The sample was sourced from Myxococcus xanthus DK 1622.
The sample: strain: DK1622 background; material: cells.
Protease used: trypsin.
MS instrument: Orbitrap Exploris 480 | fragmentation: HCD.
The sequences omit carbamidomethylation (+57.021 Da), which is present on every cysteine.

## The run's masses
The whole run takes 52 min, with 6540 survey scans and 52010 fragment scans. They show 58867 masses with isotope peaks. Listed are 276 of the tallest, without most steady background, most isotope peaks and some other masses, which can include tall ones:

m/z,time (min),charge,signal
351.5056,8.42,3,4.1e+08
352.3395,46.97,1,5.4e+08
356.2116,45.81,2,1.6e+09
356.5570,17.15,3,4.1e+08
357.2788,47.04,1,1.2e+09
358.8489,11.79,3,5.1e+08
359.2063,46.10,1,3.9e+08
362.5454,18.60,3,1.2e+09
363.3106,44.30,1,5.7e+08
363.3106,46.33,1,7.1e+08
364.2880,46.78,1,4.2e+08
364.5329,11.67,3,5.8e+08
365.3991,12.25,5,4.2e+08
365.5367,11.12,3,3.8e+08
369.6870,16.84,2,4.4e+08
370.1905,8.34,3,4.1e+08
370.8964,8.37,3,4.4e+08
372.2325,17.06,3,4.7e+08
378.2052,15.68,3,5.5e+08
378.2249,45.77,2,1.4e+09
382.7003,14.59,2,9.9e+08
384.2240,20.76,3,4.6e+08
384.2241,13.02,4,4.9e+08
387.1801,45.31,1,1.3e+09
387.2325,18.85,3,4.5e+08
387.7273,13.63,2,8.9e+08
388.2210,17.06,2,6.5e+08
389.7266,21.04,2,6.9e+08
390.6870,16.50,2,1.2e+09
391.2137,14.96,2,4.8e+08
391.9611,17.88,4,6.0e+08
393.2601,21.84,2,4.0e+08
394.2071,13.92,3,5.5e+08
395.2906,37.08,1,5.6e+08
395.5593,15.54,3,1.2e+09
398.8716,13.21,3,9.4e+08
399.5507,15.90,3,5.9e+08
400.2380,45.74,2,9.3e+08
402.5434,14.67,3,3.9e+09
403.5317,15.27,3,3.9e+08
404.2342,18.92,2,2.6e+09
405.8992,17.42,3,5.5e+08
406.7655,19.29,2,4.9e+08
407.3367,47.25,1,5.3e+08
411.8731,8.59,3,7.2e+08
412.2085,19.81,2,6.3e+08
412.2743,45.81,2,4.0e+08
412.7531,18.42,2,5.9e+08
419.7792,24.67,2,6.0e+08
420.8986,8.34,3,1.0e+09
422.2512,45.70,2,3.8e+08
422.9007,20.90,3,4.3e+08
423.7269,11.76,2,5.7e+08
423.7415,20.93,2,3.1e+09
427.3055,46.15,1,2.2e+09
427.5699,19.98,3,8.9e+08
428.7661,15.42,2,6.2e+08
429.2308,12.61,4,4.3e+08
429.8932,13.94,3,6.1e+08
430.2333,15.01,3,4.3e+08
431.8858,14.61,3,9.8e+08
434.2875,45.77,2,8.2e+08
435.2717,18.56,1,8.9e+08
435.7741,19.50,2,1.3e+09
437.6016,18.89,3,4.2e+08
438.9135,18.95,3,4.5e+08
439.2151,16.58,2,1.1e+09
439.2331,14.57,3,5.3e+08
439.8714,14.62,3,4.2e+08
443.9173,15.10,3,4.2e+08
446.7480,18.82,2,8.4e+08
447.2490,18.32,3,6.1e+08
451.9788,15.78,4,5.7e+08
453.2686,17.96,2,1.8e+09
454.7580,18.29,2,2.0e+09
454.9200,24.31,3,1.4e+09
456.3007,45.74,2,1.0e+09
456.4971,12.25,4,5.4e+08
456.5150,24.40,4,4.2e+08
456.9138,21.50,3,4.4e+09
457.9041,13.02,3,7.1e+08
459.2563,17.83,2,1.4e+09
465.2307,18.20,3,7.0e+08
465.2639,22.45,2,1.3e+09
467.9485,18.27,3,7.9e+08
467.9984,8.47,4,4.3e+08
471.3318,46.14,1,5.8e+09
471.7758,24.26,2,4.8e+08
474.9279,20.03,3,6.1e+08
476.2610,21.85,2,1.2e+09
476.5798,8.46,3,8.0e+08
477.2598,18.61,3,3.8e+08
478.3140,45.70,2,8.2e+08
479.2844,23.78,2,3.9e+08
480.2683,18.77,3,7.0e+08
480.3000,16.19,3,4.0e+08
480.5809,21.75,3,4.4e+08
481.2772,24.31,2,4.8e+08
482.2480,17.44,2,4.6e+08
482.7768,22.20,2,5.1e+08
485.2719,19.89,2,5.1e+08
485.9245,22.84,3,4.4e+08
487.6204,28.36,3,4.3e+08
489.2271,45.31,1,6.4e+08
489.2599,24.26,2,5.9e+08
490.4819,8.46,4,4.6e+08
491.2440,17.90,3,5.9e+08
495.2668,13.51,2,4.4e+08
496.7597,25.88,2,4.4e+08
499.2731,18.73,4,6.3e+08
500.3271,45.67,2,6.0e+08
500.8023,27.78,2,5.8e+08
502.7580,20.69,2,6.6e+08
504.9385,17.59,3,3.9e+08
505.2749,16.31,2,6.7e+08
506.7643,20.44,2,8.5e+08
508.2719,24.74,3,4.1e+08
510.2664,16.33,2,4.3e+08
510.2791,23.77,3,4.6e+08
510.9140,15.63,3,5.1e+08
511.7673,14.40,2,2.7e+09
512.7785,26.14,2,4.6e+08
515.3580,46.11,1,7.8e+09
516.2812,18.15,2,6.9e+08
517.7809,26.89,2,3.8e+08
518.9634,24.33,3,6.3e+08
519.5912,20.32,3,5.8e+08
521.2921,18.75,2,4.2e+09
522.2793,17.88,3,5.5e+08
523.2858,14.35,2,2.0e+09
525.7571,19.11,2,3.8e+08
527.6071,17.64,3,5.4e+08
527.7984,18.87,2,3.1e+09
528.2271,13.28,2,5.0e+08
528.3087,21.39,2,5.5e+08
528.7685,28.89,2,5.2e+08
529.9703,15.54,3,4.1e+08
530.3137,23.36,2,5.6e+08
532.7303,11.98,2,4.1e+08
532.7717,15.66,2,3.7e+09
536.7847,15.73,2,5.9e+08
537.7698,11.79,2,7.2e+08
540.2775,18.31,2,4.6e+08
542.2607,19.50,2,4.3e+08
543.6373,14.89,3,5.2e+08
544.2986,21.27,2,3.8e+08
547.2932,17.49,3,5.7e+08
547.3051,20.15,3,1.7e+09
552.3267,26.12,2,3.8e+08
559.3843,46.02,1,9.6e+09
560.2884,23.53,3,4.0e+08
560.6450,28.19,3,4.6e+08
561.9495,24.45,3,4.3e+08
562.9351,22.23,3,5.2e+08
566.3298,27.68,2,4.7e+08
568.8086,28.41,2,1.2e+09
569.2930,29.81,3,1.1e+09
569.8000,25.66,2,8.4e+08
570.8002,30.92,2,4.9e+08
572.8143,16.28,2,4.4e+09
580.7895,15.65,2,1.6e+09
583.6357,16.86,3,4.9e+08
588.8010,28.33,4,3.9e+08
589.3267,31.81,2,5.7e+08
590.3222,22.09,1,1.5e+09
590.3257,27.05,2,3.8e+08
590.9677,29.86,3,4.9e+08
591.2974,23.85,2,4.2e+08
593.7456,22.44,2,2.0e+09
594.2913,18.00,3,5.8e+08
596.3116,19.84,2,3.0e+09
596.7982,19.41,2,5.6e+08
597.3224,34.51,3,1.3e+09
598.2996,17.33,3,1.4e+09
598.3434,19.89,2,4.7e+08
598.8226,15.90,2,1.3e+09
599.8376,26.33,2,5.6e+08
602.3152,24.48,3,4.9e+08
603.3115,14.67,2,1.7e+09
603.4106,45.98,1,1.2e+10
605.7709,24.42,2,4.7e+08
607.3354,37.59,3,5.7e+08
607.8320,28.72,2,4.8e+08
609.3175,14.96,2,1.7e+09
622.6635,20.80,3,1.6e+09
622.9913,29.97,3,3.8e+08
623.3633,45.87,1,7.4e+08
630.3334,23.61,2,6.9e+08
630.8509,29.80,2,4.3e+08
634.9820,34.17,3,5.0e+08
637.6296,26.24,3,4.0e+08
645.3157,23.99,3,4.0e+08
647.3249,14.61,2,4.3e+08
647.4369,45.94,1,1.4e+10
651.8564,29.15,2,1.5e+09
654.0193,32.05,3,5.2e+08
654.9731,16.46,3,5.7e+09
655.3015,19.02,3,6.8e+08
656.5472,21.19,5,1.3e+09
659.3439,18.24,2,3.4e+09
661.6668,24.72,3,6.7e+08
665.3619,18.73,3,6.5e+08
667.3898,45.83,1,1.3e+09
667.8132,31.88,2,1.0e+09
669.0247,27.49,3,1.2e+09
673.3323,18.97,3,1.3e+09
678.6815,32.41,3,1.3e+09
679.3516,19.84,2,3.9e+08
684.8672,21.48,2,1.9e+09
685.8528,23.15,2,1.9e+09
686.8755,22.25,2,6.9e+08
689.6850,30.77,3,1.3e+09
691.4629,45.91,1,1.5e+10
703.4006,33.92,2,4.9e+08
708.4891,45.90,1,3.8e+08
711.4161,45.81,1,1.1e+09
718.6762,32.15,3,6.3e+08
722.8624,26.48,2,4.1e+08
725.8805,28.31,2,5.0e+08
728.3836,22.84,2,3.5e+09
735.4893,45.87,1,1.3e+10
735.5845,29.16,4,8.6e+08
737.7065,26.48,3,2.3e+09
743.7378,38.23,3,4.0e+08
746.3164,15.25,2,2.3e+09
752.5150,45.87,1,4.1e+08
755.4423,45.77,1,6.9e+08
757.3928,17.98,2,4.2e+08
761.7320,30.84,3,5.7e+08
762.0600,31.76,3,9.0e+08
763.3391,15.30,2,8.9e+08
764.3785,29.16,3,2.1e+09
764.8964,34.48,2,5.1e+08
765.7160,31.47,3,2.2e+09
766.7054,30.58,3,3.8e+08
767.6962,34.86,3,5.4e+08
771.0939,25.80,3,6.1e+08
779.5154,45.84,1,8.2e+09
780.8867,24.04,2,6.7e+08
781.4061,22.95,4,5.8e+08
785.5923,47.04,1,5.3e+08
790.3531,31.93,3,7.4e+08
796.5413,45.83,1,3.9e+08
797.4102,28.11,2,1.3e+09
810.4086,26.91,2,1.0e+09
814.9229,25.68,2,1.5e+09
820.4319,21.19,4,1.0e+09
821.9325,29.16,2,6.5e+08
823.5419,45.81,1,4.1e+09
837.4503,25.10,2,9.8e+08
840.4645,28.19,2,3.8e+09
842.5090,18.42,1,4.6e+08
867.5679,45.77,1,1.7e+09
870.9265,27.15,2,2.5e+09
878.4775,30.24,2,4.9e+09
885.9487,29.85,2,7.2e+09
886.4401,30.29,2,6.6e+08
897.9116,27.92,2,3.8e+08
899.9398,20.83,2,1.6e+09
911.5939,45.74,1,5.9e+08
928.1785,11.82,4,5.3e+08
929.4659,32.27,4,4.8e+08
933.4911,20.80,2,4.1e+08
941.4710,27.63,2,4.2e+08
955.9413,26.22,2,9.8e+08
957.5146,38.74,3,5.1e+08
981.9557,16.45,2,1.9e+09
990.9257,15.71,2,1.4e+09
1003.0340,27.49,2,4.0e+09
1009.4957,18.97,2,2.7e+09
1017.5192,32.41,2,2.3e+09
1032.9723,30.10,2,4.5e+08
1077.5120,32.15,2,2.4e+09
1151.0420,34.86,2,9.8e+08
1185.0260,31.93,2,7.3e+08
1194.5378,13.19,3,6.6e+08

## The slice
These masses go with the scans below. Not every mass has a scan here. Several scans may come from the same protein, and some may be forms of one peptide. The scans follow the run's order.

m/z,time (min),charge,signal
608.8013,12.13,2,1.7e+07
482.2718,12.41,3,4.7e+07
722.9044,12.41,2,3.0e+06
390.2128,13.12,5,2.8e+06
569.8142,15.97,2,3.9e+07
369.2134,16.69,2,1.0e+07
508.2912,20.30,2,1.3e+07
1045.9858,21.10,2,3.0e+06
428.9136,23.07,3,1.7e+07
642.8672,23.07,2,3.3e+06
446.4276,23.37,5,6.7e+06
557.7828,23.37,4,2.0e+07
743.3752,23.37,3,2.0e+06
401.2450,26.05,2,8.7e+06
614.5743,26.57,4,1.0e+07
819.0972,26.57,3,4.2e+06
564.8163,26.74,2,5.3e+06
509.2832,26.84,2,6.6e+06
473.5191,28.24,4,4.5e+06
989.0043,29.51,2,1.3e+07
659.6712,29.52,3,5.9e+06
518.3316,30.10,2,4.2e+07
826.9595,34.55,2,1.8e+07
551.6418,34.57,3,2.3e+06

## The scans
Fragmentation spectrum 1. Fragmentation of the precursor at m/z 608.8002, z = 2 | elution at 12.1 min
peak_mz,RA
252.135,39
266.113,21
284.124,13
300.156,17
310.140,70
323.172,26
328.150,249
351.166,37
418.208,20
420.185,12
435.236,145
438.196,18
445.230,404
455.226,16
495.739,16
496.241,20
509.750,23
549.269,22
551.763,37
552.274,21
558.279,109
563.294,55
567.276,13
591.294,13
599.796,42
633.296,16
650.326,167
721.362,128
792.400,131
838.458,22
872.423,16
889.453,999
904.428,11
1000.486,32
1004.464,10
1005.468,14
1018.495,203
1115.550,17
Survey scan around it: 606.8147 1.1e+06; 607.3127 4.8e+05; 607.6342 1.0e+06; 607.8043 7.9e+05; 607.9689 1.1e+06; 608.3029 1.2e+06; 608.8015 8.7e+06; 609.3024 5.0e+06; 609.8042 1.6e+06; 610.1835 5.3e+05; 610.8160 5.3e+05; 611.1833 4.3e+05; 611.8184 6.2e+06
Peaks accounted for: 300.156 -> a3, 310.140 -> b3-H2O, 328.150 -> b3, 418.208 -> y3-NH3, 435.236 -> y3, 445.230 -> y8²⁺, 455.226 -> internal-PAASQ, 496.241 -> b5, 509.750 -> y9²⁺, 549.269 -> b6-H2O, 552.274 -> internal-PAASQP, 558.279 -> y10²⁺, 563.294 -> y4, 567.276 -> b6, 599.796 -> parent-H2O²⁺, 633.296 -> y5-NH3, 650.326 -> y5, 721.362 -> y6, 792.400 -> y7, 872.423 -> y8-NH3, 889.453 -> y8, 1000.486 -> y9-H2O, 1018.495 -> y9, 1115.550 -> y10
First choice: TPEPAASQPYR
Match confidence: 99%

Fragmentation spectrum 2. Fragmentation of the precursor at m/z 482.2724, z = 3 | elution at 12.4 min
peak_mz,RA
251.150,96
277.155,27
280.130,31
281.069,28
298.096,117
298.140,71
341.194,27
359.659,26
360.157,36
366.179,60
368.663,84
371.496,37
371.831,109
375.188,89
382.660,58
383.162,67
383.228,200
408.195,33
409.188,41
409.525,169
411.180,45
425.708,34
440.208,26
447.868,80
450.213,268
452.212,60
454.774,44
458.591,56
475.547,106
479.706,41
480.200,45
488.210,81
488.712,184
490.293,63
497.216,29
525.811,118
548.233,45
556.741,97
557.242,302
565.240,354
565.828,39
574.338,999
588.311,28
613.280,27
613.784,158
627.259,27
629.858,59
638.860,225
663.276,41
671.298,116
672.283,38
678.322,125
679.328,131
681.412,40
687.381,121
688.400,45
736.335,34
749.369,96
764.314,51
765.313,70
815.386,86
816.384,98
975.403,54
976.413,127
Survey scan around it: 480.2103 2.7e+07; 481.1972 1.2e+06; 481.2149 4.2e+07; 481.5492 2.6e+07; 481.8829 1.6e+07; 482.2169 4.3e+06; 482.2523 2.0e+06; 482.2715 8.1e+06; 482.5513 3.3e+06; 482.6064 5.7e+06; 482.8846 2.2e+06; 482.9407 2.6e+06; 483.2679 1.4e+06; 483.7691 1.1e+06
Peaks accounted for: 280.130 -> b3-H2O, 298.140 -> b3, 383.228 -> y12³⁺, 454.774 -> y9²⁺, 458.591 -> y14³⁺, 490.293 -> y10²⁺, 525.811 -> y11²⁺, 565.828 -> y12-NH3²⁺, 574.338 -> y12²⁺, 629.858 -> y13-H2O²⁺, 638.860 -> y13²⁺, 687.381 -> y14²⁺
First choice: APEPAAARPVAAPAR
Match confidence: 99%
Probably mixed in: TDLHCHLDGSMR, 3+, precursor 481.21. Ions: 450.213 -> y4, 565.240 -> y5, 627.259 -> b5, 678.322 -> y6, 764.314 -> b6, 815.386 -> y7

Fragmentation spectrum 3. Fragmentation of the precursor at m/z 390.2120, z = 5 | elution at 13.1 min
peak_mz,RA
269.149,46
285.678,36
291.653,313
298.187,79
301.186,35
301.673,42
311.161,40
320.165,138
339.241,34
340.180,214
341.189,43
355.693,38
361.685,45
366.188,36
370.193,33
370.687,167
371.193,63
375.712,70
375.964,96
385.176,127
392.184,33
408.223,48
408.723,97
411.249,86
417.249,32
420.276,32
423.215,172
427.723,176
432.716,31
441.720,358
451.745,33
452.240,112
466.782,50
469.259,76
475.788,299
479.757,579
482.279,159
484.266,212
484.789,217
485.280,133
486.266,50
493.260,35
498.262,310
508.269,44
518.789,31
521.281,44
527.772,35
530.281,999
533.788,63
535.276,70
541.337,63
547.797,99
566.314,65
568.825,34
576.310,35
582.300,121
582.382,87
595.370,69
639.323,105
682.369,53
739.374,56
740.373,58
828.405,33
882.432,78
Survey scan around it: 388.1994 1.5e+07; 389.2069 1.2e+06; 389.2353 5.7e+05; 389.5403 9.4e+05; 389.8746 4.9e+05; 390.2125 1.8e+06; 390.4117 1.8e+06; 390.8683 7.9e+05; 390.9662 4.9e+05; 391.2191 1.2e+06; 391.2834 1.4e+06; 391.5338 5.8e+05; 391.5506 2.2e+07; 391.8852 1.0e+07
Peaks accounted for: 291.653 -> y6²⁺, 311.161 -> y7-H2O²⁺, 320.165 -> y7²⁺, 341.189 -> y3, 361.685 -> y8-H2O²⁺, 370.687 -> y8²⁺, 385.176 -> b7²⁺, 432.716 -> b8-H2O²⁺, 441.720 -> b8²⁺, 498.262 -> b9²⁺, 547.797 -> b10²⁺, 582.300 -> y6, 639.323 -> y7, 740.373 -> y8, 882.432 -> b8
First choice: ATHHHQGLIVITGPSGHGK
Match confidence: 90%

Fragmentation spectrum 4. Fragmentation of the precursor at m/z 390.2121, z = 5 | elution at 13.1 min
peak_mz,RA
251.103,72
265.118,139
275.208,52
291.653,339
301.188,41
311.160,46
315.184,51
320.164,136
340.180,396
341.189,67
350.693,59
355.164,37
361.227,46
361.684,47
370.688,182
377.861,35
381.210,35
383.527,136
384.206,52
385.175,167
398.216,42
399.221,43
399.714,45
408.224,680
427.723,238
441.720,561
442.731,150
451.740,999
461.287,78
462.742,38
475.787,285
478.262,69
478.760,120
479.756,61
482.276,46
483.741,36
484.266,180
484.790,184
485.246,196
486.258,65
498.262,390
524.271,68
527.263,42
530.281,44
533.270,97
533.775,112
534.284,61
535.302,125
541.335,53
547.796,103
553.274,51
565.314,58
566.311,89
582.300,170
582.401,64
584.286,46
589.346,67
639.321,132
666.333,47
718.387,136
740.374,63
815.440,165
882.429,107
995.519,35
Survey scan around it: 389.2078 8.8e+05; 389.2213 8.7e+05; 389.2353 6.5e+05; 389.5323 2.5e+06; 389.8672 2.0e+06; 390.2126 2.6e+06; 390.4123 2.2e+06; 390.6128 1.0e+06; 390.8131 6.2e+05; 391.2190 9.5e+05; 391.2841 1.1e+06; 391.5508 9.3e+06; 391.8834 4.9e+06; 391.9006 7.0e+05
Same precursor as scan 3 and at about the same time. Recurring here: scan 3's b9²⁺, b10²⁺, y6, y6²⁺, y7, y7²⁺, y8 and y8²⁺.
Peaks accounted for: 291.653 -> y6²⁺, 311.160 -> y7-H2O²⁺, 320.164 -> y7²⁺, 361.684 -> y8-H2O²⁺, 370.688 -> y8²⁺, 385.175 -> b7²⁺, 398.216 -> y4, 441.720 -> b8²⁺, 485.246 -> y5, 498.262 -> b9²⁺, 547.796 -> b10²⁺, 582.300 -> y6, 639.321 -> y7, 740.374 -> y8, 882.429 -> b8, 995.519 -> b9
First choice: ATHHHQGLIVITGPSGHGK
Match confidence: 99%
Probably mixed in: TYSPEQWKK, 3+, precursor 389.53. Ions: 265.118 -> b2, 275.208 -> y2, 461.287 -> y3, 589.346 -> y4, 718.387 -> y5, 815.440 -> y6

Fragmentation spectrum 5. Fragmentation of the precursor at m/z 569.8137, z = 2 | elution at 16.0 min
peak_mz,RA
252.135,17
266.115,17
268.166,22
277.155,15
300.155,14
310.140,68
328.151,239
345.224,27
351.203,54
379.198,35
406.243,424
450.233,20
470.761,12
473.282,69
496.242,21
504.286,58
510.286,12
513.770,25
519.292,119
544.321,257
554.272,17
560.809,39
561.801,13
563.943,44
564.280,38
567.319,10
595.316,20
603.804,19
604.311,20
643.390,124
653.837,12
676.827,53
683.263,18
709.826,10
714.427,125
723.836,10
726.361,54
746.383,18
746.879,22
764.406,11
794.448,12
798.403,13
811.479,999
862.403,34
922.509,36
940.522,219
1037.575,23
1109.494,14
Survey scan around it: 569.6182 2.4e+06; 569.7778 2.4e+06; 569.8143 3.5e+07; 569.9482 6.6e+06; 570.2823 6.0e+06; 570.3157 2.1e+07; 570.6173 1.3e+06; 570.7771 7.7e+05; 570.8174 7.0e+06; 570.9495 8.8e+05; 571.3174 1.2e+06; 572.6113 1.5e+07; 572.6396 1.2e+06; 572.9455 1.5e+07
Peaks accounted for: 268.166 -> internal-PAV, 300.155 -> a3, 310.140 -> b3-H2O, 328.151 -> b3, 345.224 -> y3, 406.243 -> y8²⁺, 470.761 -> y9²⁺, 473.282 -> y4, 496.242 -> b5, 510.286 -> y10-H2O²⁺, 519.292 -> y10²⁺, 544.321 -> y5, 560.809 -> parent-H2O²⁺, 643.390 -> y6, 714.427 -> y7, 794.448 -> y8-NH3, 811.479 -> y8, 922.509 -> y9-H2O, 940.522 -> y9, 1037.575 -> y10
First choice: TPEPAVAQVAR
Match confidence: 99%

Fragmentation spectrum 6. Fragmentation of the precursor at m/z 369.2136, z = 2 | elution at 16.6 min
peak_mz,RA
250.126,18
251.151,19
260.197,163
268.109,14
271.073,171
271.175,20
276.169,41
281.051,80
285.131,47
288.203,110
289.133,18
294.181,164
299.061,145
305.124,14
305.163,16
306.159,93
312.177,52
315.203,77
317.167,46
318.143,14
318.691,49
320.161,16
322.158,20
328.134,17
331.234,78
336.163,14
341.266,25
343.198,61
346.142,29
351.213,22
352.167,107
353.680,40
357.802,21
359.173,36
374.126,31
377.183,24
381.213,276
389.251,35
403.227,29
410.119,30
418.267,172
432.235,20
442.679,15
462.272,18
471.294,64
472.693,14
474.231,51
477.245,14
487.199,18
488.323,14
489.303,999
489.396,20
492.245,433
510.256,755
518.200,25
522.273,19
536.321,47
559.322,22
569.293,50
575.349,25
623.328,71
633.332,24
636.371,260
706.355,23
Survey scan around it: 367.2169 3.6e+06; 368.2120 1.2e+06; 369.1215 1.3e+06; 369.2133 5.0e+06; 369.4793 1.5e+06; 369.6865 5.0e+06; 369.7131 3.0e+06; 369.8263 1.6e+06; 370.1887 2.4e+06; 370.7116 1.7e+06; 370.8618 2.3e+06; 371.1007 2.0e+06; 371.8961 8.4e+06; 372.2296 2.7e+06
Peaks accounted for: 260.197 -> y2, 318.691 -> y6²⁺, 320.161 -> b3, 331.234 -> y3, 343.198 -> internal-ASAL, 377.183 -> internal-FASA, 418.267 -> y4, 471.294 -> y5-H2O, 489.303 -> y5, 636.371 -> y6
First choice: TFASALK
Match confidence: 98%

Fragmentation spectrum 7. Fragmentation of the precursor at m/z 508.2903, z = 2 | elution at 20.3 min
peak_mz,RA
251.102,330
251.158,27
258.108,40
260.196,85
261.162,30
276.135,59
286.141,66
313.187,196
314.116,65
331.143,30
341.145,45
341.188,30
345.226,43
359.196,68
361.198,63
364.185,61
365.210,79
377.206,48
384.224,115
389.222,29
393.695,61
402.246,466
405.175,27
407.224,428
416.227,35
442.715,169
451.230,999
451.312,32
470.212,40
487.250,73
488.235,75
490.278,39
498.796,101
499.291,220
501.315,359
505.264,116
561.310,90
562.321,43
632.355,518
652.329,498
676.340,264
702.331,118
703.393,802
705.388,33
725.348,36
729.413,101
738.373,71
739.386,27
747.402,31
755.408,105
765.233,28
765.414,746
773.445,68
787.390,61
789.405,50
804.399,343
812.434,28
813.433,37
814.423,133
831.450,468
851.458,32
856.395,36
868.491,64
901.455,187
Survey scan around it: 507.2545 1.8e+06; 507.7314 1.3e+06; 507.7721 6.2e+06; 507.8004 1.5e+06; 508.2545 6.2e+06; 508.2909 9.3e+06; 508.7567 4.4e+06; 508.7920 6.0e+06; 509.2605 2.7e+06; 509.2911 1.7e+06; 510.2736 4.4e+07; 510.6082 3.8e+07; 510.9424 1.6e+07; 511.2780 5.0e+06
Peaks accounted for: 251.158 -> y5²⁺, 313.187 -> b3, 331.143 -> internal-QAM, 345.226 -> y3, 384.224 -> b4, 402.246 -> y4, 416.227 -> y8²⁺, 501.315 -> y5, 632.355 -> y6, 703.393 -> y7, 814.423 -> y8-NH3, 831.450 -> y8
First choice: ALQAMVGVAR
Match confidence: 99%
Probably mixed in: SYLFQETK, 2+, precursor 508.26. Ions: 251.102 -> b2, 364.185 -> b3, 377.206 -> y3, 505.264 -> y4, 652.329 -> y5, 765.414 -> y6

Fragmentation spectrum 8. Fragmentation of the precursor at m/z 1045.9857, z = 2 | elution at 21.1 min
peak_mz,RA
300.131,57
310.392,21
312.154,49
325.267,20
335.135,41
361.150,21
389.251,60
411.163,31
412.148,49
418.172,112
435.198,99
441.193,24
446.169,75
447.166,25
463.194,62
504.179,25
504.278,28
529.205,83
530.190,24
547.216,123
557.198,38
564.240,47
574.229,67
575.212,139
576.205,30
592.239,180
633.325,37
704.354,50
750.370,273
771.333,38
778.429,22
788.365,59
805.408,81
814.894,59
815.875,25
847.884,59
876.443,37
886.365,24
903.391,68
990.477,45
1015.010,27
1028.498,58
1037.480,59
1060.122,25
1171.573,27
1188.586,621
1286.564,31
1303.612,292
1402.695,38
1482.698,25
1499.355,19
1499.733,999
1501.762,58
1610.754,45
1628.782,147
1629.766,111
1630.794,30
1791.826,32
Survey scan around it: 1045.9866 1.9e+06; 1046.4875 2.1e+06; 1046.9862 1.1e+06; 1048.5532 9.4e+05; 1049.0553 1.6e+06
Peaks accounted for: 300.131 -> b4, 312.154 -> internal-PVD, 335.135 -> internal-NGY, 389.251 -> y3, 435.198 -> a5, 446.169 -> b5-NH3, 463.194 -> b5, 504.278 -> y4, 564.240 -> a6, 574.229 -> b6-H2O, 575.212 -> b6-NH3, 592.239 -> b6, 633.325 -> y5, 704.354 -> y6, 750.370 -> y14²⁺, 771.333 -> b8-NH3, 788.365 -> b8, 805.408 -> y7, 814.894 -> y15²⁺, 876.443 -> y8, 886.365 -> b9-NH3, 903.391 -> b9, 990.477 -> y9, 1037.480 -> parent-NH3²⁺, 1171.573 -> y11-NH3, 1188.586 -> y11, 1286.564 -> b13, 1303.612 -> y12, 1402.695 -> y13, 1482.698 -> y14-NH3, 1499.733 -> y14, 1610.754 -> y15-H2O, 1628.782 -> y15, 1791.826 -> y16
First choice: GANGYEPVDPTNATAEDITR
Match confidence: 99%

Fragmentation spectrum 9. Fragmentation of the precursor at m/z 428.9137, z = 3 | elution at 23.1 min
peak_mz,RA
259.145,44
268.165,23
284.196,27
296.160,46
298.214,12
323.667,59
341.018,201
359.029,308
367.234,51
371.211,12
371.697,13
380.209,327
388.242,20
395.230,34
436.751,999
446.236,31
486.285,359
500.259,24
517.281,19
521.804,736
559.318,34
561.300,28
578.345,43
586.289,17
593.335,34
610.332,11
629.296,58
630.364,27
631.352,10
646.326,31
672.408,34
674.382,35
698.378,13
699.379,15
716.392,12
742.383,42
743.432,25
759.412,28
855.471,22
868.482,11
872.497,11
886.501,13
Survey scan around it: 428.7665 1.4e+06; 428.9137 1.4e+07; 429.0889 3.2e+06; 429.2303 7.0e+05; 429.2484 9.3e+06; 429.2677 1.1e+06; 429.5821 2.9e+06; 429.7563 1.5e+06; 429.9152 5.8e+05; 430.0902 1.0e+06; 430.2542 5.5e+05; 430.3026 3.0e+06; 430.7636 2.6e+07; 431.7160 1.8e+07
Peaks accounted for: 259.145 -> y4²⁺, 284.196 -> internal-LAV, 296.160 -> b3-H2O, 323.667 -> y5²⁺, 371.211 -> y3-NH3, 371.697 -> y6-NH3²⁺, 380.209 -> y6²⁺, 388.242 -> y3, 395.230 -> b4-H2O, 436.751 -> y7²⁺, 486.285 -> y8²⁺, 500.259 -> y4-NH3, 517.281 -> y4, 521.804 -> y9²⁺, 578.345 -> y10²⁺, 629.296 -> y5-NH3, 646.326 -> y5, 742.383 -> y6-NH3, 759.412 -> y6, 855.471 -> y7-NH3, 872.497 -> y7
First choice: ELAVLLEEGRR
Match confidence: 99%

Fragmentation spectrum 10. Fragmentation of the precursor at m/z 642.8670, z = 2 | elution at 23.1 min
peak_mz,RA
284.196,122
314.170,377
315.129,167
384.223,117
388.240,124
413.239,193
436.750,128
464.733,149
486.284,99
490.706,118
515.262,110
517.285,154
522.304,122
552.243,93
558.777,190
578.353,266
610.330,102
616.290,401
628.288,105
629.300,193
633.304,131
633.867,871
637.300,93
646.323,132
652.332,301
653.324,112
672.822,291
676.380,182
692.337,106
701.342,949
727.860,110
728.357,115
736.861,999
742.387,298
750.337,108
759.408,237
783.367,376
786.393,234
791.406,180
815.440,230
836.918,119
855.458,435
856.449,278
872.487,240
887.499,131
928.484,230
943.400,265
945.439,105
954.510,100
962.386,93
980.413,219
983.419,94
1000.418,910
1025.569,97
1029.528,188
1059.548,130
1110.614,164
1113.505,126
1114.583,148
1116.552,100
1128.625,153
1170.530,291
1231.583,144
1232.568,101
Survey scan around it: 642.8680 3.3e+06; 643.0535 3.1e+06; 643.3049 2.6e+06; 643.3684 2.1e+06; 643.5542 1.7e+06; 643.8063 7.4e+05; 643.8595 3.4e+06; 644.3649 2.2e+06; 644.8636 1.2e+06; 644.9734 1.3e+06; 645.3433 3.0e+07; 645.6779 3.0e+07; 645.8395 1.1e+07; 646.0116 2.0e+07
Same neutral mass as scan 9, in a different charge state and at about the same time. Shared peaks include that scan's y3, y4, y5, y6, y7, y7²⁺ and y8²⁺.
Peaks accounted for: 284.196 -> internal-LAV, 314.170 -> b3, 388.240 -> y3, 413.239 -> b4, 436.750 -> y7²⁺, 486.284 -> y8²⁺, 517.285 -> y4, 629.300 -> y5-NH3, 633.867 -> parent-H2O²⁺, 646.323 -> y5, 742.387 -> y6-NH3, 759.408 -> y6, 855.458 -> y7-NH3, 872.487 -> y7, 954.510 -> b9, 1025.569 -> y9-NH3, 1110.614 -> b10
First choice: ELAVLLEEGRR
Match confidence: 99%

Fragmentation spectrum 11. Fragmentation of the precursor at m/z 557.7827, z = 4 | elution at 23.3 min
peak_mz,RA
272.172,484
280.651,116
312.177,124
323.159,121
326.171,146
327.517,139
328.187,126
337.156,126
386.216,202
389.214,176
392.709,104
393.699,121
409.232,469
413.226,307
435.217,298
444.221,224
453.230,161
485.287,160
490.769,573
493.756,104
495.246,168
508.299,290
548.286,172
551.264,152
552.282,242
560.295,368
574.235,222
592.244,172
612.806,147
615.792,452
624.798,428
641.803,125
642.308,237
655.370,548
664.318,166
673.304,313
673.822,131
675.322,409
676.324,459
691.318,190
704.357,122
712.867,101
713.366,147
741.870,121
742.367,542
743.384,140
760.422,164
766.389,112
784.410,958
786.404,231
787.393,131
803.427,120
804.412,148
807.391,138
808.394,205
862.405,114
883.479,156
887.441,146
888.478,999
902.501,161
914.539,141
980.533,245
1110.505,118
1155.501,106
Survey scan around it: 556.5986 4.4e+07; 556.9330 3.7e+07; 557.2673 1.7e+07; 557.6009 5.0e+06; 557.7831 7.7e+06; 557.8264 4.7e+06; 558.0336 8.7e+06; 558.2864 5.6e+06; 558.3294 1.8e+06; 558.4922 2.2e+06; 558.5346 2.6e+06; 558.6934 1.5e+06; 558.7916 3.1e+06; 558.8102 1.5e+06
Peaks accounted for: 272.172 -> y2, 326.171 -> internal-PVE, 327.517 -> y8³⁺, 328.187 -> y5²⁺, 337.156 -> b6-H2O²⁺, 392.709 -> y6²⁺, 393.699 -> b7-H2O²⁺, 409.232 -> y3, 444.221 -> b8-H2O²⁺, 453.230 -> b8²⁺, 490.769 -> y8²⁺, 493.756 -> b9-H2O²⁺, 508.299 -> y4, 548.286 -> y9²⁺, 574.235 -> b5-H2O, 592.244 -> b5, 612.806 -> y10²⁺, 615.792 -> b11-H2O²⁺, 624.798 -> b11²⁺, 655.370 -> y5, 664.318 -> b12-H2O²⁺, 673.304 -> b6-H2O, 691.318 -> b6, 704.357 -> y12-NH3²⁺, 712.867 -> y12²⁺, 713.366 -> y12²⁺ M+1, 784.410 -> y6, 804.412 -> b7, 883.479 -> y7, 887.441 -> b8-H2O, 980.533 -> y8
First choice: ETSHHVLTVEDPVEFVHPR
Match confidence: 99%
Probably mixed in: GESLKEYWDFTHR, 3+, precursor 556.60. Ions: 312.177 -> y2, 413.226 -> y3, 560.295 -> y4, 675.322 -> y5, 807.391 -> b7

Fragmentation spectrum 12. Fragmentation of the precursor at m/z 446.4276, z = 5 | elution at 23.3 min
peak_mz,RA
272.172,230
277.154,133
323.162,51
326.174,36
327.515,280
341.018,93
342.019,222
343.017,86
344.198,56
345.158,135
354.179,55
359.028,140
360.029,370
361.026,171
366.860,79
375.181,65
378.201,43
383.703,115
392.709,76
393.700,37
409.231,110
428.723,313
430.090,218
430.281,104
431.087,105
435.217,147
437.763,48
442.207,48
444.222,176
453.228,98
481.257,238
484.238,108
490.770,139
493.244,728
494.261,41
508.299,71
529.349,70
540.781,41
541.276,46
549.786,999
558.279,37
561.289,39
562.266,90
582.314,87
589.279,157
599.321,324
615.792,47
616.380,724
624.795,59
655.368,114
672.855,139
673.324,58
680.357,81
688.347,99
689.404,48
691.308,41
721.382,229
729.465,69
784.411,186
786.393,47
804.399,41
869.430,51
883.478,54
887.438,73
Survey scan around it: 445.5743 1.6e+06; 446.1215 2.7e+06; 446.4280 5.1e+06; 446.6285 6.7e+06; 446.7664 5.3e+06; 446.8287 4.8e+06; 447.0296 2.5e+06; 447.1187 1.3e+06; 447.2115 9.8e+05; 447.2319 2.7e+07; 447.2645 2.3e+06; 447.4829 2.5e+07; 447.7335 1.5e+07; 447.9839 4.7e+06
Same neutral mass as scan 11, at another charge and at about the same time. Shared peaks include that scan's y3, y4, y5, y6, y6²⁺, y7, y8²⁺ and y8³⁺.
Peaks accounted for: 272.172 -> y2, 326.174 -> internal-PVE, 327.515 -> y8³⁺, 383.703 -> y6-H2O²⁺, 392.709 -> y6²⁺, 393.700 -> b7-H2O²⁺, 409.231 -> y3, 444.222 -> b8-H2O²⁺, 453.228 -> b8²⁺, 481.257 -> internal-FVHP, 490.770 -> y8²⁺, 508.299 -> y4, 558.279 -> b10-H2O²⁺, 615.792 -> b11-H2O²⁺, 624.795 -> b11²⁺, 655.368 -> y5, 673.324 -> b12²⁺, 784.411 -> y6, 786.393 -> b7-H2O, 804.399 -> b7, 883.478 -> y7, 887.438 -> b8-H2O
First choice: ETSHHVLTVEDPVEFVHPR
Match confidence: 99%

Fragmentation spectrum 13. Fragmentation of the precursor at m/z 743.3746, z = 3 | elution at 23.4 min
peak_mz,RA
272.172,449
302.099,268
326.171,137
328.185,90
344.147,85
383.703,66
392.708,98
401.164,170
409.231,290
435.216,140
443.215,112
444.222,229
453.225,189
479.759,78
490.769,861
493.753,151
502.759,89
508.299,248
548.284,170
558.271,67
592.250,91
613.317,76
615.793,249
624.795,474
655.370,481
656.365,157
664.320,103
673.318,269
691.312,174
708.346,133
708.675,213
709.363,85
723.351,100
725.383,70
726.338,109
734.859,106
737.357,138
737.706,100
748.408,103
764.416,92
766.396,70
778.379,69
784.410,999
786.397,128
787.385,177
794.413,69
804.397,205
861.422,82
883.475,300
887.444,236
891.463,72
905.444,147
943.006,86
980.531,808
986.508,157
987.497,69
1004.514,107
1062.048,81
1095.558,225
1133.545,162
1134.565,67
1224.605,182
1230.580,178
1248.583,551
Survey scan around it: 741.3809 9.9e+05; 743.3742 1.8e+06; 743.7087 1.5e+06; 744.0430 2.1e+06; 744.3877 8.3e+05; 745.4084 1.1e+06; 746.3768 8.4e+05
The same neutral mass as scan 11, at another charge and at about the same time. Recurring here: that scan's y5, y5²⁺, y6, y6²⁺, y7, y8, y8²⁺ and y9²⁺.
Peaks accounted for: 272.172 -> y2, 326.171 -> internal-PVE, 328.185 -> y5²⁺, 344.147 -> internal-VED, 383.703 -> y6-H2O²⁺, 392.708 -> y6²⁺, 409.231 -> y3, 444.222 -> b8-H2O²⁺, 453.225 -> b8²⁺, 490.769 -> y8²⁺, 493.753 -> b9-H2O²⁺, 502.759 -> b9²⁺, 508.299 -> y4, 548.284 -> y9²⁺, 558.271 -> b10-H2O²⁺, 592.250 -> b5, 615.793 -> b11-H2O²⁺, 624.795 -> b11²⁺, 655.370 -> y5, 664.320 -> b12-H2O²⁺, 673.318 -> b12²⁺, 691.312 -> b6, 709.363 -> internal-PVEFVH, 737.706 -> parent-NH3³⁺, 766.396 -> y6-H2O, 778.379 -> b14-H2O²⁺, 784.410 -> y6, 786.397 -> b7-H2O, 787.385 -> b14²⁺, 804.397 -> b7, 883.475 -> y7, 887.444 -> b8-H2O, 905.444 -> b8, 980.531 -> y8, 986.508 -> b9-H2O, 1004.514 -> b9, 1095.558 -> y9, 1133.545 -> b10, 1224.605 -> y10, 1230.580 -> b11-H2O, 1248.583 -> b11
First choice: ETSHHVLTVEDPVEFVHPR
Match confidence: 99%

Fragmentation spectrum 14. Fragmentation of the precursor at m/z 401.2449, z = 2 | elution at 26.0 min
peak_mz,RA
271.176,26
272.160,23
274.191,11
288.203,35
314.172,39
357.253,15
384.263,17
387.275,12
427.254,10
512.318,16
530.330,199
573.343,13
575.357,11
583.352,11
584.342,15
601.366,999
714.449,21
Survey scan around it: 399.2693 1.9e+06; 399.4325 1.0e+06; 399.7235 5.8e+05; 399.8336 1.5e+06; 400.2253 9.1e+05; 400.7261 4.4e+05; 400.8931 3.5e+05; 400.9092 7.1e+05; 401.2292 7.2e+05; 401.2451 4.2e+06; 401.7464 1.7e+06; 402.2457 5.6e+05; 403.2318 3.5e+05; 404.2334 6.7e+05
Peaks accounted for: 271.176 -> y2-NH3, 272.160 -> b3, 288.203 -> y2, 314.172 -> internal-LAE, 384.263 -> y3-NH3, 427.254 -> internal-LAEL, 512.318 -> y4-H2O, 530.330 -> y4, 583.352 -> y5-H2O, 584.342 -> y5-NH3, 601.366 -> y5, 714.449 -> y6
First choice: SLAELLR
Match confidence: 50%
Not ruled out: SLAELIR (confidence 50%)
The I/L forms fit the peaks equally well.

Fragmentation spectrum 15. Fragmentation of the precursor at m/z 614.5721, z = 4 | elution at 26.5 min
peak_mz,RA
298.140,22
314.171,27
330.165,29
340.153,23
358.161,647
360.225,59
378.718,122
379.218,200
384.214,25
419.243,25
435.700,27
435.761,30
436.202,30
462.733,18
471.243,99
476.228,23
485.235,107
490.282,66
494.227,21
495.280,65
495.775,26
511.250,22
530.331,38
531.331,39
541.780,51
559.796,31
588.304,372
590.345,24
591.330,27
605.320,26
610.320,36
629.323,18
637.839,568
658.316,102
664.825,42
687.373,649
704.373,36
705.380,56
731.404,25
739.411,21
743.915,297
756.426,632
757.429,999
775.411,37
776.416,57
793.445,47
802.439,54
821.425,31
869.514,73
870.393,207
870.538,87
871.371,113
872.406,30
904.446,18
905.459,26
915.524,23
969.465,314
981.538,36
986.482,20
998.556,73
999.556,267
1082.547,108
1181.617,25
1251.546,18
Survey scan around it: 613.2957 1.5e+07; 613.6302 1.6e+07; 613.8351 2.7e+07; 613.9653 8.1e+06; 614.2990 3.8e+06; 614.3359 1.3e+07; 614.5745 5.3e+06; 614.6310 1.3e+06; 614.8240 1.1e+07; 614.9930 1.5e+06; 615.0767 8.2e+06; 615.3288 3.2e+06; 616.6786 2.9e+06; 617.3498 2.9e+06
Peaks accounted for: 330.165 -> internal-ETV, 435.700 -> b8²⁺, 476.228 -> b9-H2O²⁺, 485.235 -> b9²⁺, 541.780 -> b10²⁺, 559.796 -> y9²⁺, 588.304 -> y10²⁺, 605.320 -> y5, 610.320 -> parent-NH3⁴⁺, 629.323 -> y11-NH3²⁺, 637.839 -> y11²⁺, 658.316 -> b6, 687.373 -> y12²⁺, 743.915 -> y13²⁺, 793.445 -> y14²⁺, 870.393 -> b8, 969.465 -> b9, 1082.547 -> b10, 1181.617 -> b11
First choice: GSLREDPDVIVVGELRDTETVR
Match confidence: 90%
Probably mixed in: DIELPEAVNVK, 2+, precursor 613.84. Ions: 358.161 -> b3, 360.225 -> y3, 471.243 -> b4, 530.331 -> y5, 756.426 -> y7, 869.514 -> y8, 998.556 -> y9

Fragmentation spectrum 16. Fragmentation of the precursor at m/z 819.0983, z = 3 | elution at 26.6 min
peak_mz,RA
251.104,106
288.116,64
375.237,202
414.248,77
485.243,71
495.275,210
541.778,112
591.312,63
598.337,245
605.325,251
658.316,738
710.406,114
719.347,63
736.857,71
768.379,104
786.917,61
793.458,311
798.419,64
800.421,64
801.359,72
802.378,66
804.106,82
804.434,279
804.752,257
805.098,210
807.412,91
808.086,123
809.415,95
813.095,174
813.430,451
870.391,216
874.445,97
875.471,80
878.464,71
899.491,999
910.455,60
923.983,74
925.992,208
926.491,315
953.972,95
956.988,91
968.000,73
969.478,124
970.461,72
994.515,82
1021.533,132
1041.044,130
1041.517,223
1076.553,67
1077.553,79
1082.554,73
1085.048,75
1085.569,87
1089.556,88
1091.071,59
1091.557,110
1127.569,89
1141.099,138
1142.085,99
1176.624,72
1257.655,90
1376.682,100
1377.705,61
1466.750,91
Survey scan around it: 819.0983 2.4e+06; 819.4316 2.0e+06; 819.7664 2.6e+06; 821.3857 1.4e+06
The same neutral mass as scan 15, in a different charge state and at about the same time. The peaks in common include scan 15's b6, b8, b9, b9²⁺, b10, b10²⁺, y5 and y14²⁺.
Peaks accounted for: 375.237 -> y3, 414.248 -> b4, 485.243 -> b9²⁺, 495.275 -> y8²⁺, 541.778 -> b10²⁺, 591.312 -> b11²⁺, 605.325 -> y5, 658.316 -> b6, 793.458 -> y14²⁺, 813.095 -> parent-H2O³⁺, 813.430 -> parent-NH3³⁺, 870.391 -> b8, 899.491 -> y16²⁺, 925.992 -> b17²⁺, 926.491 -> b17²⁺ M+1, 956.988 -> y17²⁺, 968.000 -> b18-NH3²⁺, 969.478 -> b9, 1021.533 -> y18²⁺, 1041.044 -> b19²⁺, 1082.554 -> b10, 1091.071 -> y19-NH3²⁺, 1091.557 -> b20²⁺, 1141.099 -> b21²⁺, 1257.655 -> y11-NH3, 1466.750 -> b14
First choice: GSLREDPDVIVVGELRDTETVR
Match confidence: 99%

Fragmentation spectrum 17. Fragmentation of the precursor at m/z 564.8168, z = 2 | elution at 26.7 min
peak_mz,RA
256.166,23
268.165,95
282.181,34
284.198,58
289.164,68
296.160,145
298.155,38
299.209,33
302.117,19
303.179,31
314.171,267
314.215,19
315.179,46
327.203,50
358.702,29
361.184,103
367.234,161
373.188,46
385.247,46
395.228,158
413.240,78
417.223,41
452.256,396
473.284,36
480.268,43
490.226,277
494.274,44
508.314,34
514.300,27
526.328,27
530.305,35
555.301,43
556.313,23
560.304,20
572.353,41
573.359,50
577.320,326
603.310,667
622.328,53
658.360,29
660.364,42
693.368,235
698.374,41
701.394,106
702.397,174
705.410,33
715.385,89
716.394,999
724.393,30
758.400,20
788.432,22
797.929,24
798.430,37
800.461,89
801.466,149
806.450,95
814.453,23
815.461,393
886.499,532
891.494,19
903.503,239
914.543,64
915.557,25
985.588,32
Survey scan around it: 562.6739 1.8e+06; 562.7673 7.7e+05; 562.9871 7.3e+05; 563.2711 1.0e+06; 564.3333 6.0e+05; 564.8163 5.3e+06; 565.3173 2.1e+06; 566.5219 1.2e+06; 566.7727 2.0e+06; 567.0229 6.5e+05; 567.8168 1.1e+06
Relative to scan 9, the neutral mass is about 156.10 Da lighter. Shifted by that mass, divided by the ion's charge: that scan's y4 to 361.184 (y3 here), y5 to 490.226 (y4 here), y6 to 603.310 (y5 here), y7 to 716.394 (y6 here), y7²⁺ to 358.702 (y6²⁺ here).
Peaks accounted for: 284.198 -> internal-LAV, 296.160 -> b3-H2O, 314.171 -> b3, 358.702 -> y6²⁺, 361.184 -> y3, 385.247 -> a4, 395.228 -> b4-H2O, 413.240 -> b4, 490.226 -> y4, 508.314 -> b5-H2O, 526.328 -> b5, 603.310 -> y5, 716.394 -> y6, 798.430 -> y7-NH3, 815.461 -> y7, 886.499 -> y8
First choice: ELAVLLEEGR
Match confidence: 99%
Probably mixed in: LLPLAQGYVR, 2+, precursor 565.34. Ions: 494.274 -> y4, 622.328 -> y5, 693.368 -> y6, 806.450 -> y7, 903.503 -> y8

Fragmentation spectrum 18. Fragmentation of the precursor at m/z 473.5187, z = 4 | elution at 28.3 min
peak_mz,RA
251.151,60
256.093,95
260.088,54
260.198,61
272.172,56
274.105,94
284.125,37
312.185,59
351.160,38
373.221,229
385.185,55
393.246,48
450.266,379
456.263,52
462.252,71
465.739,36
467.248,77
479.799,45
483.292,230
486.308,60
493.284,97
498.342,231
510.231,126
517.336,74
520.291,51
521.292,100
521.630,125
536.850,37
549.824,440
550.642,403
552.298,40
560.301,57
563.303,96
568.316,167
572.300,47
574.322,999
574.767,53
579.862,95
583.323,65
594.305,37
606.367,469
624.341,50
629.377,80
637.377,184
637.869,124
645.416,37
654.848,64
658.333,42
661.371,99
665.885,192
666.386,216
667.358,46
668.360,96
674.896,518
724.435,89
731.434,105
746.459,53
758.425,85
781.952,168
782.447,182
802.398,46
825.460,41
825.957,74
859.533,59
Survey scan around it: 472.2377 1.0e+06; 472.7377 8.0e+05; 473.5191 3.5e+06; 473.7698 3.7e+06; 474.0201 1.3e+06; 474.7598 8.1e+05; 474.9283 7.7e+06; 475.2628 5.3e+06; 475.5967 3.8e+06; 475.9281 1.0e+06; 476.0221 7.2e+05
Peaks accounted for: 251.151 -> internal-HI, 256.093 -> internal-ASD-H2O, 274.105 -> internal-ASD, 393.246 -> y6²⁺, 450.266 -> y11³⁺, 483.292 -> y12³⁺, 493.284 -> y8²⁺, 521.630 -> y13³⁺, 549.824 -> y9²⁺, 550.642 -> y14³⁺, 574.322 -> y15³⁺, 606.367 -> y10²⁺, 629.377 -> y5, 665.885 -> y11-H2O²⁺, 666.386 -> y11-NH3²⁺, 674.896 -> y11²⁺, 724.435 -> y12²⁺, 781.952 -> y13²⁺, 782.447 -> y13²⁺ M+1, 825.460 -> y14²⁺, 825.957 -> y14²⁺ M+1
First choice: GLASDVHIIAERPPLFR
Match confidence: 99%

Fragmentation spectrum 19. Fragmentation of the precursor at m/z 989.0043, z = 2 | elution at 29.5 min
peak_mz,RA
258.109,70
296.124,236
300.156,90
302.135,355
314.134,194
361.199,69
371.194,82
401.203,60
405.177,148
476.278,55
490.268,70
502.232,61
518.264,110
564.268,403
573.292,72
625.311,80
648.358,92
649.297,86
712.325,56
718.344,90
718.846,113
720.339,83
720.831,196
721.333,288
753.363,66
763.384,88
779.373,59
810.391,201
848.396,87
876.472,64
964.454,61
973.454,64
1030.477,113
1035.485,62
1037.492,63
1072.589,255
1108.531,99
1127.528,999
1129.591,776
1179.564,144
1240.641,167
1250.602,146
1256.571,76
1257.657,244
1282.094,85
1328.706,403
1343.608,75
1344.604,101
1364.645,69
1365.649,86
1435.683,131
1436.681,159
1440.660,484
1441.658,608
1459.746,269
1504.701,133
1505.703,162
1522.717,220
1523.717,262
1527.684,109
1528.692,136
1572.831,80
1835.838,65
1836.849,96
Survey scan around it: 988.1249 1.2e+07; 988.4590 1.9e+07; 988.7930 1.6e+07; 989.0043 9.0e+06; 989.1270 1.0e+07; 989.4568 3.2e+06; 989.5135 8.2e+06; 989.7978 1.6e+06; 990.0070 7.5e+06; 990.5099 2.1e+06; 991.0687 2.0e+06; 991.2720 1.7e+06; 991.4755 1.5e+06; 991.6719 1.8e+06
Peaks accounted for: 258.109 -> internal-AGE, 300.156 -> internal-GEL, 371.194 -> internal-AGEL, 405.177 -> b4, 490.268 -> a5, 518.264 -> b5, 648.358 -> y6, 649.297 -> b6, 720.339 -> b7, 763.384 -> y7, 848.396 -> b8, 876.472 -> y8, 1072.589 -> y10, 1240.641 -> y12-NH3, 1328.706 -> y13, 1459.746 -> y14, 1572.831 -> y15
First choice: FAGELMAQGPVLDATTVEK
Match confidence: 99%
Probably mixed in: SDVVGEALEHAAANASPSEPGYGQTYWR, 3+, precursor 988.13. Ions: 302.135 -> b3, 361.199 -> y2, 401.203 -> b4, 625.311 -> y4, 753.363 -> y5, 810.391 -> y6, 973.454 -> y7, 1030.477 -> y8, 1037.492 -> b10, 1108.531 -> b11, 1127.528 -> y9, 1179.564 -> b12, 1250.602 -> b13, 1256.571 -> y10, 1343.608 -> y11, 1364.645 -> b14, 1435.683 -> b15, 1440.660 -> y12, 1522.717 -> b16, 1527.684 -> y13, 1835.838 -> b19

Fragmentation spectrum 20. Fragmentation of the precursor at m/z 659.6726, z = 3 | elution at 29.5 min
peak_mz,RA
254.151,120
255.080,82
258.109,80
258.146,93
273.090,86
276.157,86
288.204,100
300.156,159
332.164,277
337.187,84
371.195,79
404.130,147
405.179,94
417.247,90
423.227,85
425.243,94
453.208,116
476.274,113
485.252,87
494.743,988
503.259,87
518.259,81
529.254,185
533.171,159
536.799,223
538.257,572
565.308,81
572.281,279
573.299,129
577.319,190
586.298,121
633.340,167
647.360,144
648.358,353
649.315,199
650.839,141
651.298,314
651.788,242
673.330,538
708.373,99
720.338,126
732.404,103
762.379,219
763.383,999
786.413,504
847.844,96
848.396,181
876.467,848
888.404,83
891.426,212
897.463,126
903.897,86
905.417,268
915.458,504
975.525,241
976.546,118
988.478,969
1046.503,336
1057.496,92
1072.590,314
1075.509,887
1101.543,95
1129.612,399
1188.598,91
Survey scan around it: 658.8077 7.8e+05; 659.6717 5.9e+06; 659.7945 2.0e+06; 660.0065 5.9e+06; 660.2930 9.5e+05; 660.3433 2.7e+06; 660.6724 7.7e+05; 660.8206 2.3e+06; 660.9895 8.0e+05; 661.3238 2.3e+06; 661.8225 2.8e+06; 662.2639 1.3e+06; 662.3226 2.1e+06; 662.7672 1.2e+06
The same neutral mass as scan 19, at another charge and at about the same time. The peaks in common include scan 19's b4, b5, b7, b8, y6, y7, y8 and y10.
Peaks accounted for: 254.151 -> internal-GPV, 258.109 -> internal-AGE, 258.146 -> y2-H2O, 276.157 -> y2, 300.156 -> internal-GEL, 371.195 -> internal-AGEL, 405.179 -> b4, 425.243 -> internal-PVLD, 476.274 -> y4, 518.259 -> b5, 536.799 -> y10²⁺, 565.308 -> y11²⁺, 577.319 -> y5, 648.358 -> y6, 720.338 -> b7, 763.383 -> y7, 848.396 -> b8, 876.467 -> y8, 905.417 -> b9, 975.525 -> y9, 1072.590 -> y10, 1101.543 -> b11, 1129.612 -> y11
First choice: FAGELMAQGPVLDATTVEK
Match confidence: 99%
Probably mixed in: MLSPEDMVELR, 2+, precursor 660.32. Ions: 288.204 -> y2, 332.164 -> b3, 417.247 -> y3, 762.379 -> y6, 891.426 -> y7, 988.478 -> y8, 1075.509 -> y9, 1188.598 -> y10

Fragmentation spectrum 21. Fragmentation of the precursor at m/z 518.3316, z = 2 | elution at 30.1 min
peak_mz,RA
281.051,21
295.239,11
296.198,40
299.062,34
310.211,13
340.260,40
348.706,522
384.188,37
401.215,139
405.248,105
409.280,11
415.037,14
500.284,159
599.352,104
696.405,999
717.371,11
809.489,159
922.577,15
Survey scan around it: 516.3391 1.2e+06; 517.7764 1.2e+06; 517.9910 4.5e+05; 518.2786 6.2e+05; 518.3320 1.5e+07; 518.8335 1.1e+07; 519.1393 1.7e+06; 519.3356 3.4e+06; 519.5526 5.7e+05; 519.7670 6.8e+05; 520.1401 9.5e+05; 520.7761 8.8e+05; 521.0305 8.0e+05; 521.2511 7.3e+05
Peaks accounted for: 296.198 -> internal-PVV, 310.211 -> internal-LPV, 340.260 -> b3, 348.706 -> y6²⁺, 384.188 -> y3-NH3, 401.215 -> y3, 405.248 -> y7²⁺, 409.280 -> internal-LPVV, 500.284 -> y4, 599.352 -> y5, 696.405 -> y6, 809.489 -> y7, 922.577 -> y8
First choice: LLLPVVPER
Match confidence: 99%

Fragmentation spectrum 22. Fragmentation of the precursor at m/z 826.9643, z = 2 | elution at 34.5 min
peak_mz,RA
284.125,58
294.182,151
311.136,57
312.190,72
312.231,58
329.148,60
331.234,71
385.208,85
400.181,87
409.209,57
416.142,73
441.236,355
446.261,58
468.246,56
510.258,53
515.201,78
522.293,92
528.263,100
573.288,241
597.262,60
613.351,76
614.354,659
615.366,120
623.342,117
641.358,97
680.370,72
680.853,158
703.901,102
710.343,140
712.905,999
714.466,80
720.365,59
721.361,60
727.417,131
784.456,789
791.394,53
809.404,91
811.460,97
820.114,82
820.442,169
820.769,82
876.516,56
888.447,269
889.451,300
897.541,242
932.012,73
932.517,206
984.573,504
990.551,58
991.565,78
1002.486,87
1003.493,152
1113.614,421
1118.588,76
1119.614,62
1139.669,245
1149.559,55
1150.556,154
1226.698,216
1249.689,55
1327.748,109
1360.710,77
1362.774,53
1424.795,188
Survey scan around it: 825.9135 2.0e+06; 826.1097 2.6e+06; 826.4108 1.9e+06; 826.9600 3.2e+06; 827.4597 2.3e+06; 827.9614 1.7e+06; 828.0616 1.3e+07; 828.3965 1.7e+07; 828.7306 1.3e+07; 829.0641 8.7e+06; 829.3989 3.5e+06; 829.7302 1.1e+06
Peaks accounted for: 284.125 -> internal-PAD, 294.182 -> internal-PTL-H2O, 312.190 -> internal-PTL, 331.234 -> y3, 409.209 -> b4-H2O, 441.236 -> internal-PTLE, 446.261 -> y4, 468.246 -> internal-PADIA, 522.293 -> b5-H2O, 528.263 -> internal-PTLES, 614.354 -> y6, 703.901 -> y14-H2O²⁺, 712.905 -> y14²⁺, 784.456 -> y8, 897.541 -> y9, 984.573 -> y10, 1113.614 -> y11, 1226.698 -> y12, 1327.748 -> y13, 1424.795 -> y14
First choice: EVPTLESLGLPADIAK
Match confidence: 90%
Probably mixed in: GFSPLFNPAFPDDVK, 2+, precursor 825.91. Ions: 573.288 -> y5, 791.394 -> y7, 888.447 -> y8, 1002.486 -> y9, 1149.559 -> y10

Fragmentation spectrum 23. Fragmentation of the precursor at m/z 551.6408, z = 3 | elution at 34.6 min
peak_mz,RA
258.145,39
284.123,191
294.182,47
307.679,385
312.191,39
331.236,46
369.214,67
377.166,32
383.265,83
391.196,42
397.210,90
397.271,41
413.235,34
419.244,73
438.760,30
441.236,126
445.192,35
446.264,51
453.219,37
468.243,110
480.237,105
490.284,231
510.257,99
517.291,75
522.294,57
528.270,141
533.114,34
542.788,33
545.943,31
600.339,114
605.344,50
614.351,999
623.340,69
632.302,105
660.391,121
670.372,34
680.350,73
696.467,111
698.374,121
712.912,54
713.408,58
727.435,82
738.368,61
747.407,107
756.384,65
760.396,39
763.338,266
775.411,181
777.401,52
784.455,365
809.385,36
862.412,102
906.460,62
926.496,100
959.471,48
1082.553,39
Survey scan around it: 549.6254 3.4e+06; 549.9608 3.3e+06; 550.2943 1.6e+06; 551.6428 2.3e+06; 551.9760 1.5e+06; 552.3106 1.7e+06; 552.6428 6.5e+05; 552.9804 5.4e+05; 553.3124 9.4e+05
The same neutral mass as scan 22, at another charge and at about the same time. Shared peaks include scan 22's y3, y4, y6, y8 and y14²⁺.
Peaks accounted for: 258.145 -> internal-SLG, 284.123 -> internal-PAD, 294.182 -> internal-PTL-H2O, 307.679 -> y6²⁺, 312.191 -> internal-PTL, 331.236 -> y3, 397.210 -> internal-LPAD, 441.236 -> internal-PTLE, 446.264 -> y4, 468.243 -> internal-PADIA, 517.291 -> y5, 522.294 -> b5-H2O, 528.270 -> internal-PTLES, 605.344 -> y12-NH3²⁺, 614.351 -> y6, 712.912 -> y14²⁺, 713.408 -> y14²⁺ M+1, 727.435 -> y7, 738.368 -> b7-H2O, 756.384 -> b7, 784.455 -> y8, 926.496 -> b9
First choice: EVPTLESLGLPADIAK
Match confidence: 99%
Probably mixed in: LLKDLLPVMDNLDR, 3+, precursor 552.31. Ions: 632.302 -> y5, 696.467 -> b6, 763.338 -> y6, 862.412 -> y7

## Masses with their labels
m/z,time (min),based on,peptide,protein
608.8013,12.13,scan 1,TPEPAASQPYR,Twitching motility protein (Q1CXQ1)
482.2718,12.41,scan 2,APEPAAARPVAAPAR,Twitching motility protein (Q1CXQ1)
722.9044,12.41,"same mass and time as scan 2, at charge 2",APEPAAARPVAAPAR,Twitching motility protein (Q1CXQ1)
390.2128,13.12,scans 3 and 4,ATHHHQGLIVITGPSGHGK,Twitching motility protein (Q1CXQ1)
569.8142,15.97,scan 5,TPEPAVAQVAR,Twitching motility protein (Q1CXQ1)
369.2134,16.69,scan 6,TFASALK,Twitching motility protein (Q1CXQ1)
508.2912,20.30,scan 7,ALQAMVGVAR,Twitching motility protein (Q1CXQ1)
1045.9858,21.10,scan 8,GANGYEPVDPTNATAEDITR,Twitching motility protein (Q1CXQ1)
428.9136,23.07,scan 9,ELAVLLEEGRR,Twitching motility protein (Q1CXQ1)
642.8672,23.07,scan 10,ELAVLLEEGRR,Twitching motility protein (Q1CXQ1)
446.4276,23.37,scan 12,ETSHHVLTVEDPVEFVHPR,Twitching motility protein (Q1CXQ1)
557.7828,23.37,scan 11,ETSHHVLTVEDPVEFVHPR,Twitching motility protein (Q1CXQ1)
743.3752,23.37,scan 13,ETSHHVLTVEDPVEFVHPR,Twitching motility protein (Q1CXQ1)
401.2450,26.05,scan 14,SLAELLR (I or L uncertain),Twitching motility protein (Q1CXQ1)
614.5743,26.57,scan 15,GSLREDPDVIVVGELRDTETVR,Twitching motility protein (Q1CXQ1)
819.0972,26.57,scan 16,GSLREDPDVIVVGELRDTETVR,Twitching motility protein (Q1CXQ1)
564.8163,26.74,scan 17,ELAVLLEEGR,Twitching motility protein (Q1CXQ1)
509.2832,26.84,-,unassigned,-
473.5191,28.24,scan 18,GLASDVHIIAERPPLFR,Twitching motility protein (Q1CXQ1)
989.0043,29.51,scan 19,FAGELMAQGPVLDATTVEK,Twitching motility protein (Q1CXQ1)
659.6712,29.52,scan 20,FAGELMAQGPVLDATTVEK,Twitching motility protein (Q1CXQ1)
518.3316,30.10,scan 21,LLLPVVPER,Twitching motility protein (Q1CXQ1)
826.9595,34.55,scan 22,EVPTLESLGLPADIAK,Twitching motility protein (Q1CXQ1)
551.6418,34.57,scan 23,EVPTLESLGLPADIAK,Twitching motility protein (Q1CXQ1)

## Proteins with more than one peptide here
- Scans 1, 2, 3, 4, 5, 6, 7, 8, 9, 10, 11, 12, 13, 14, 15, 16, 17, 18, 19, 20, 21, 22 and 23: 16 peptides of Twitching motility protein (MXAN_6705, Q1CXQ1). These scans cover residues 3-9, 31-60, 150-186, 194-249, 293-327, 341-359 and 375-403 of its 574 residues.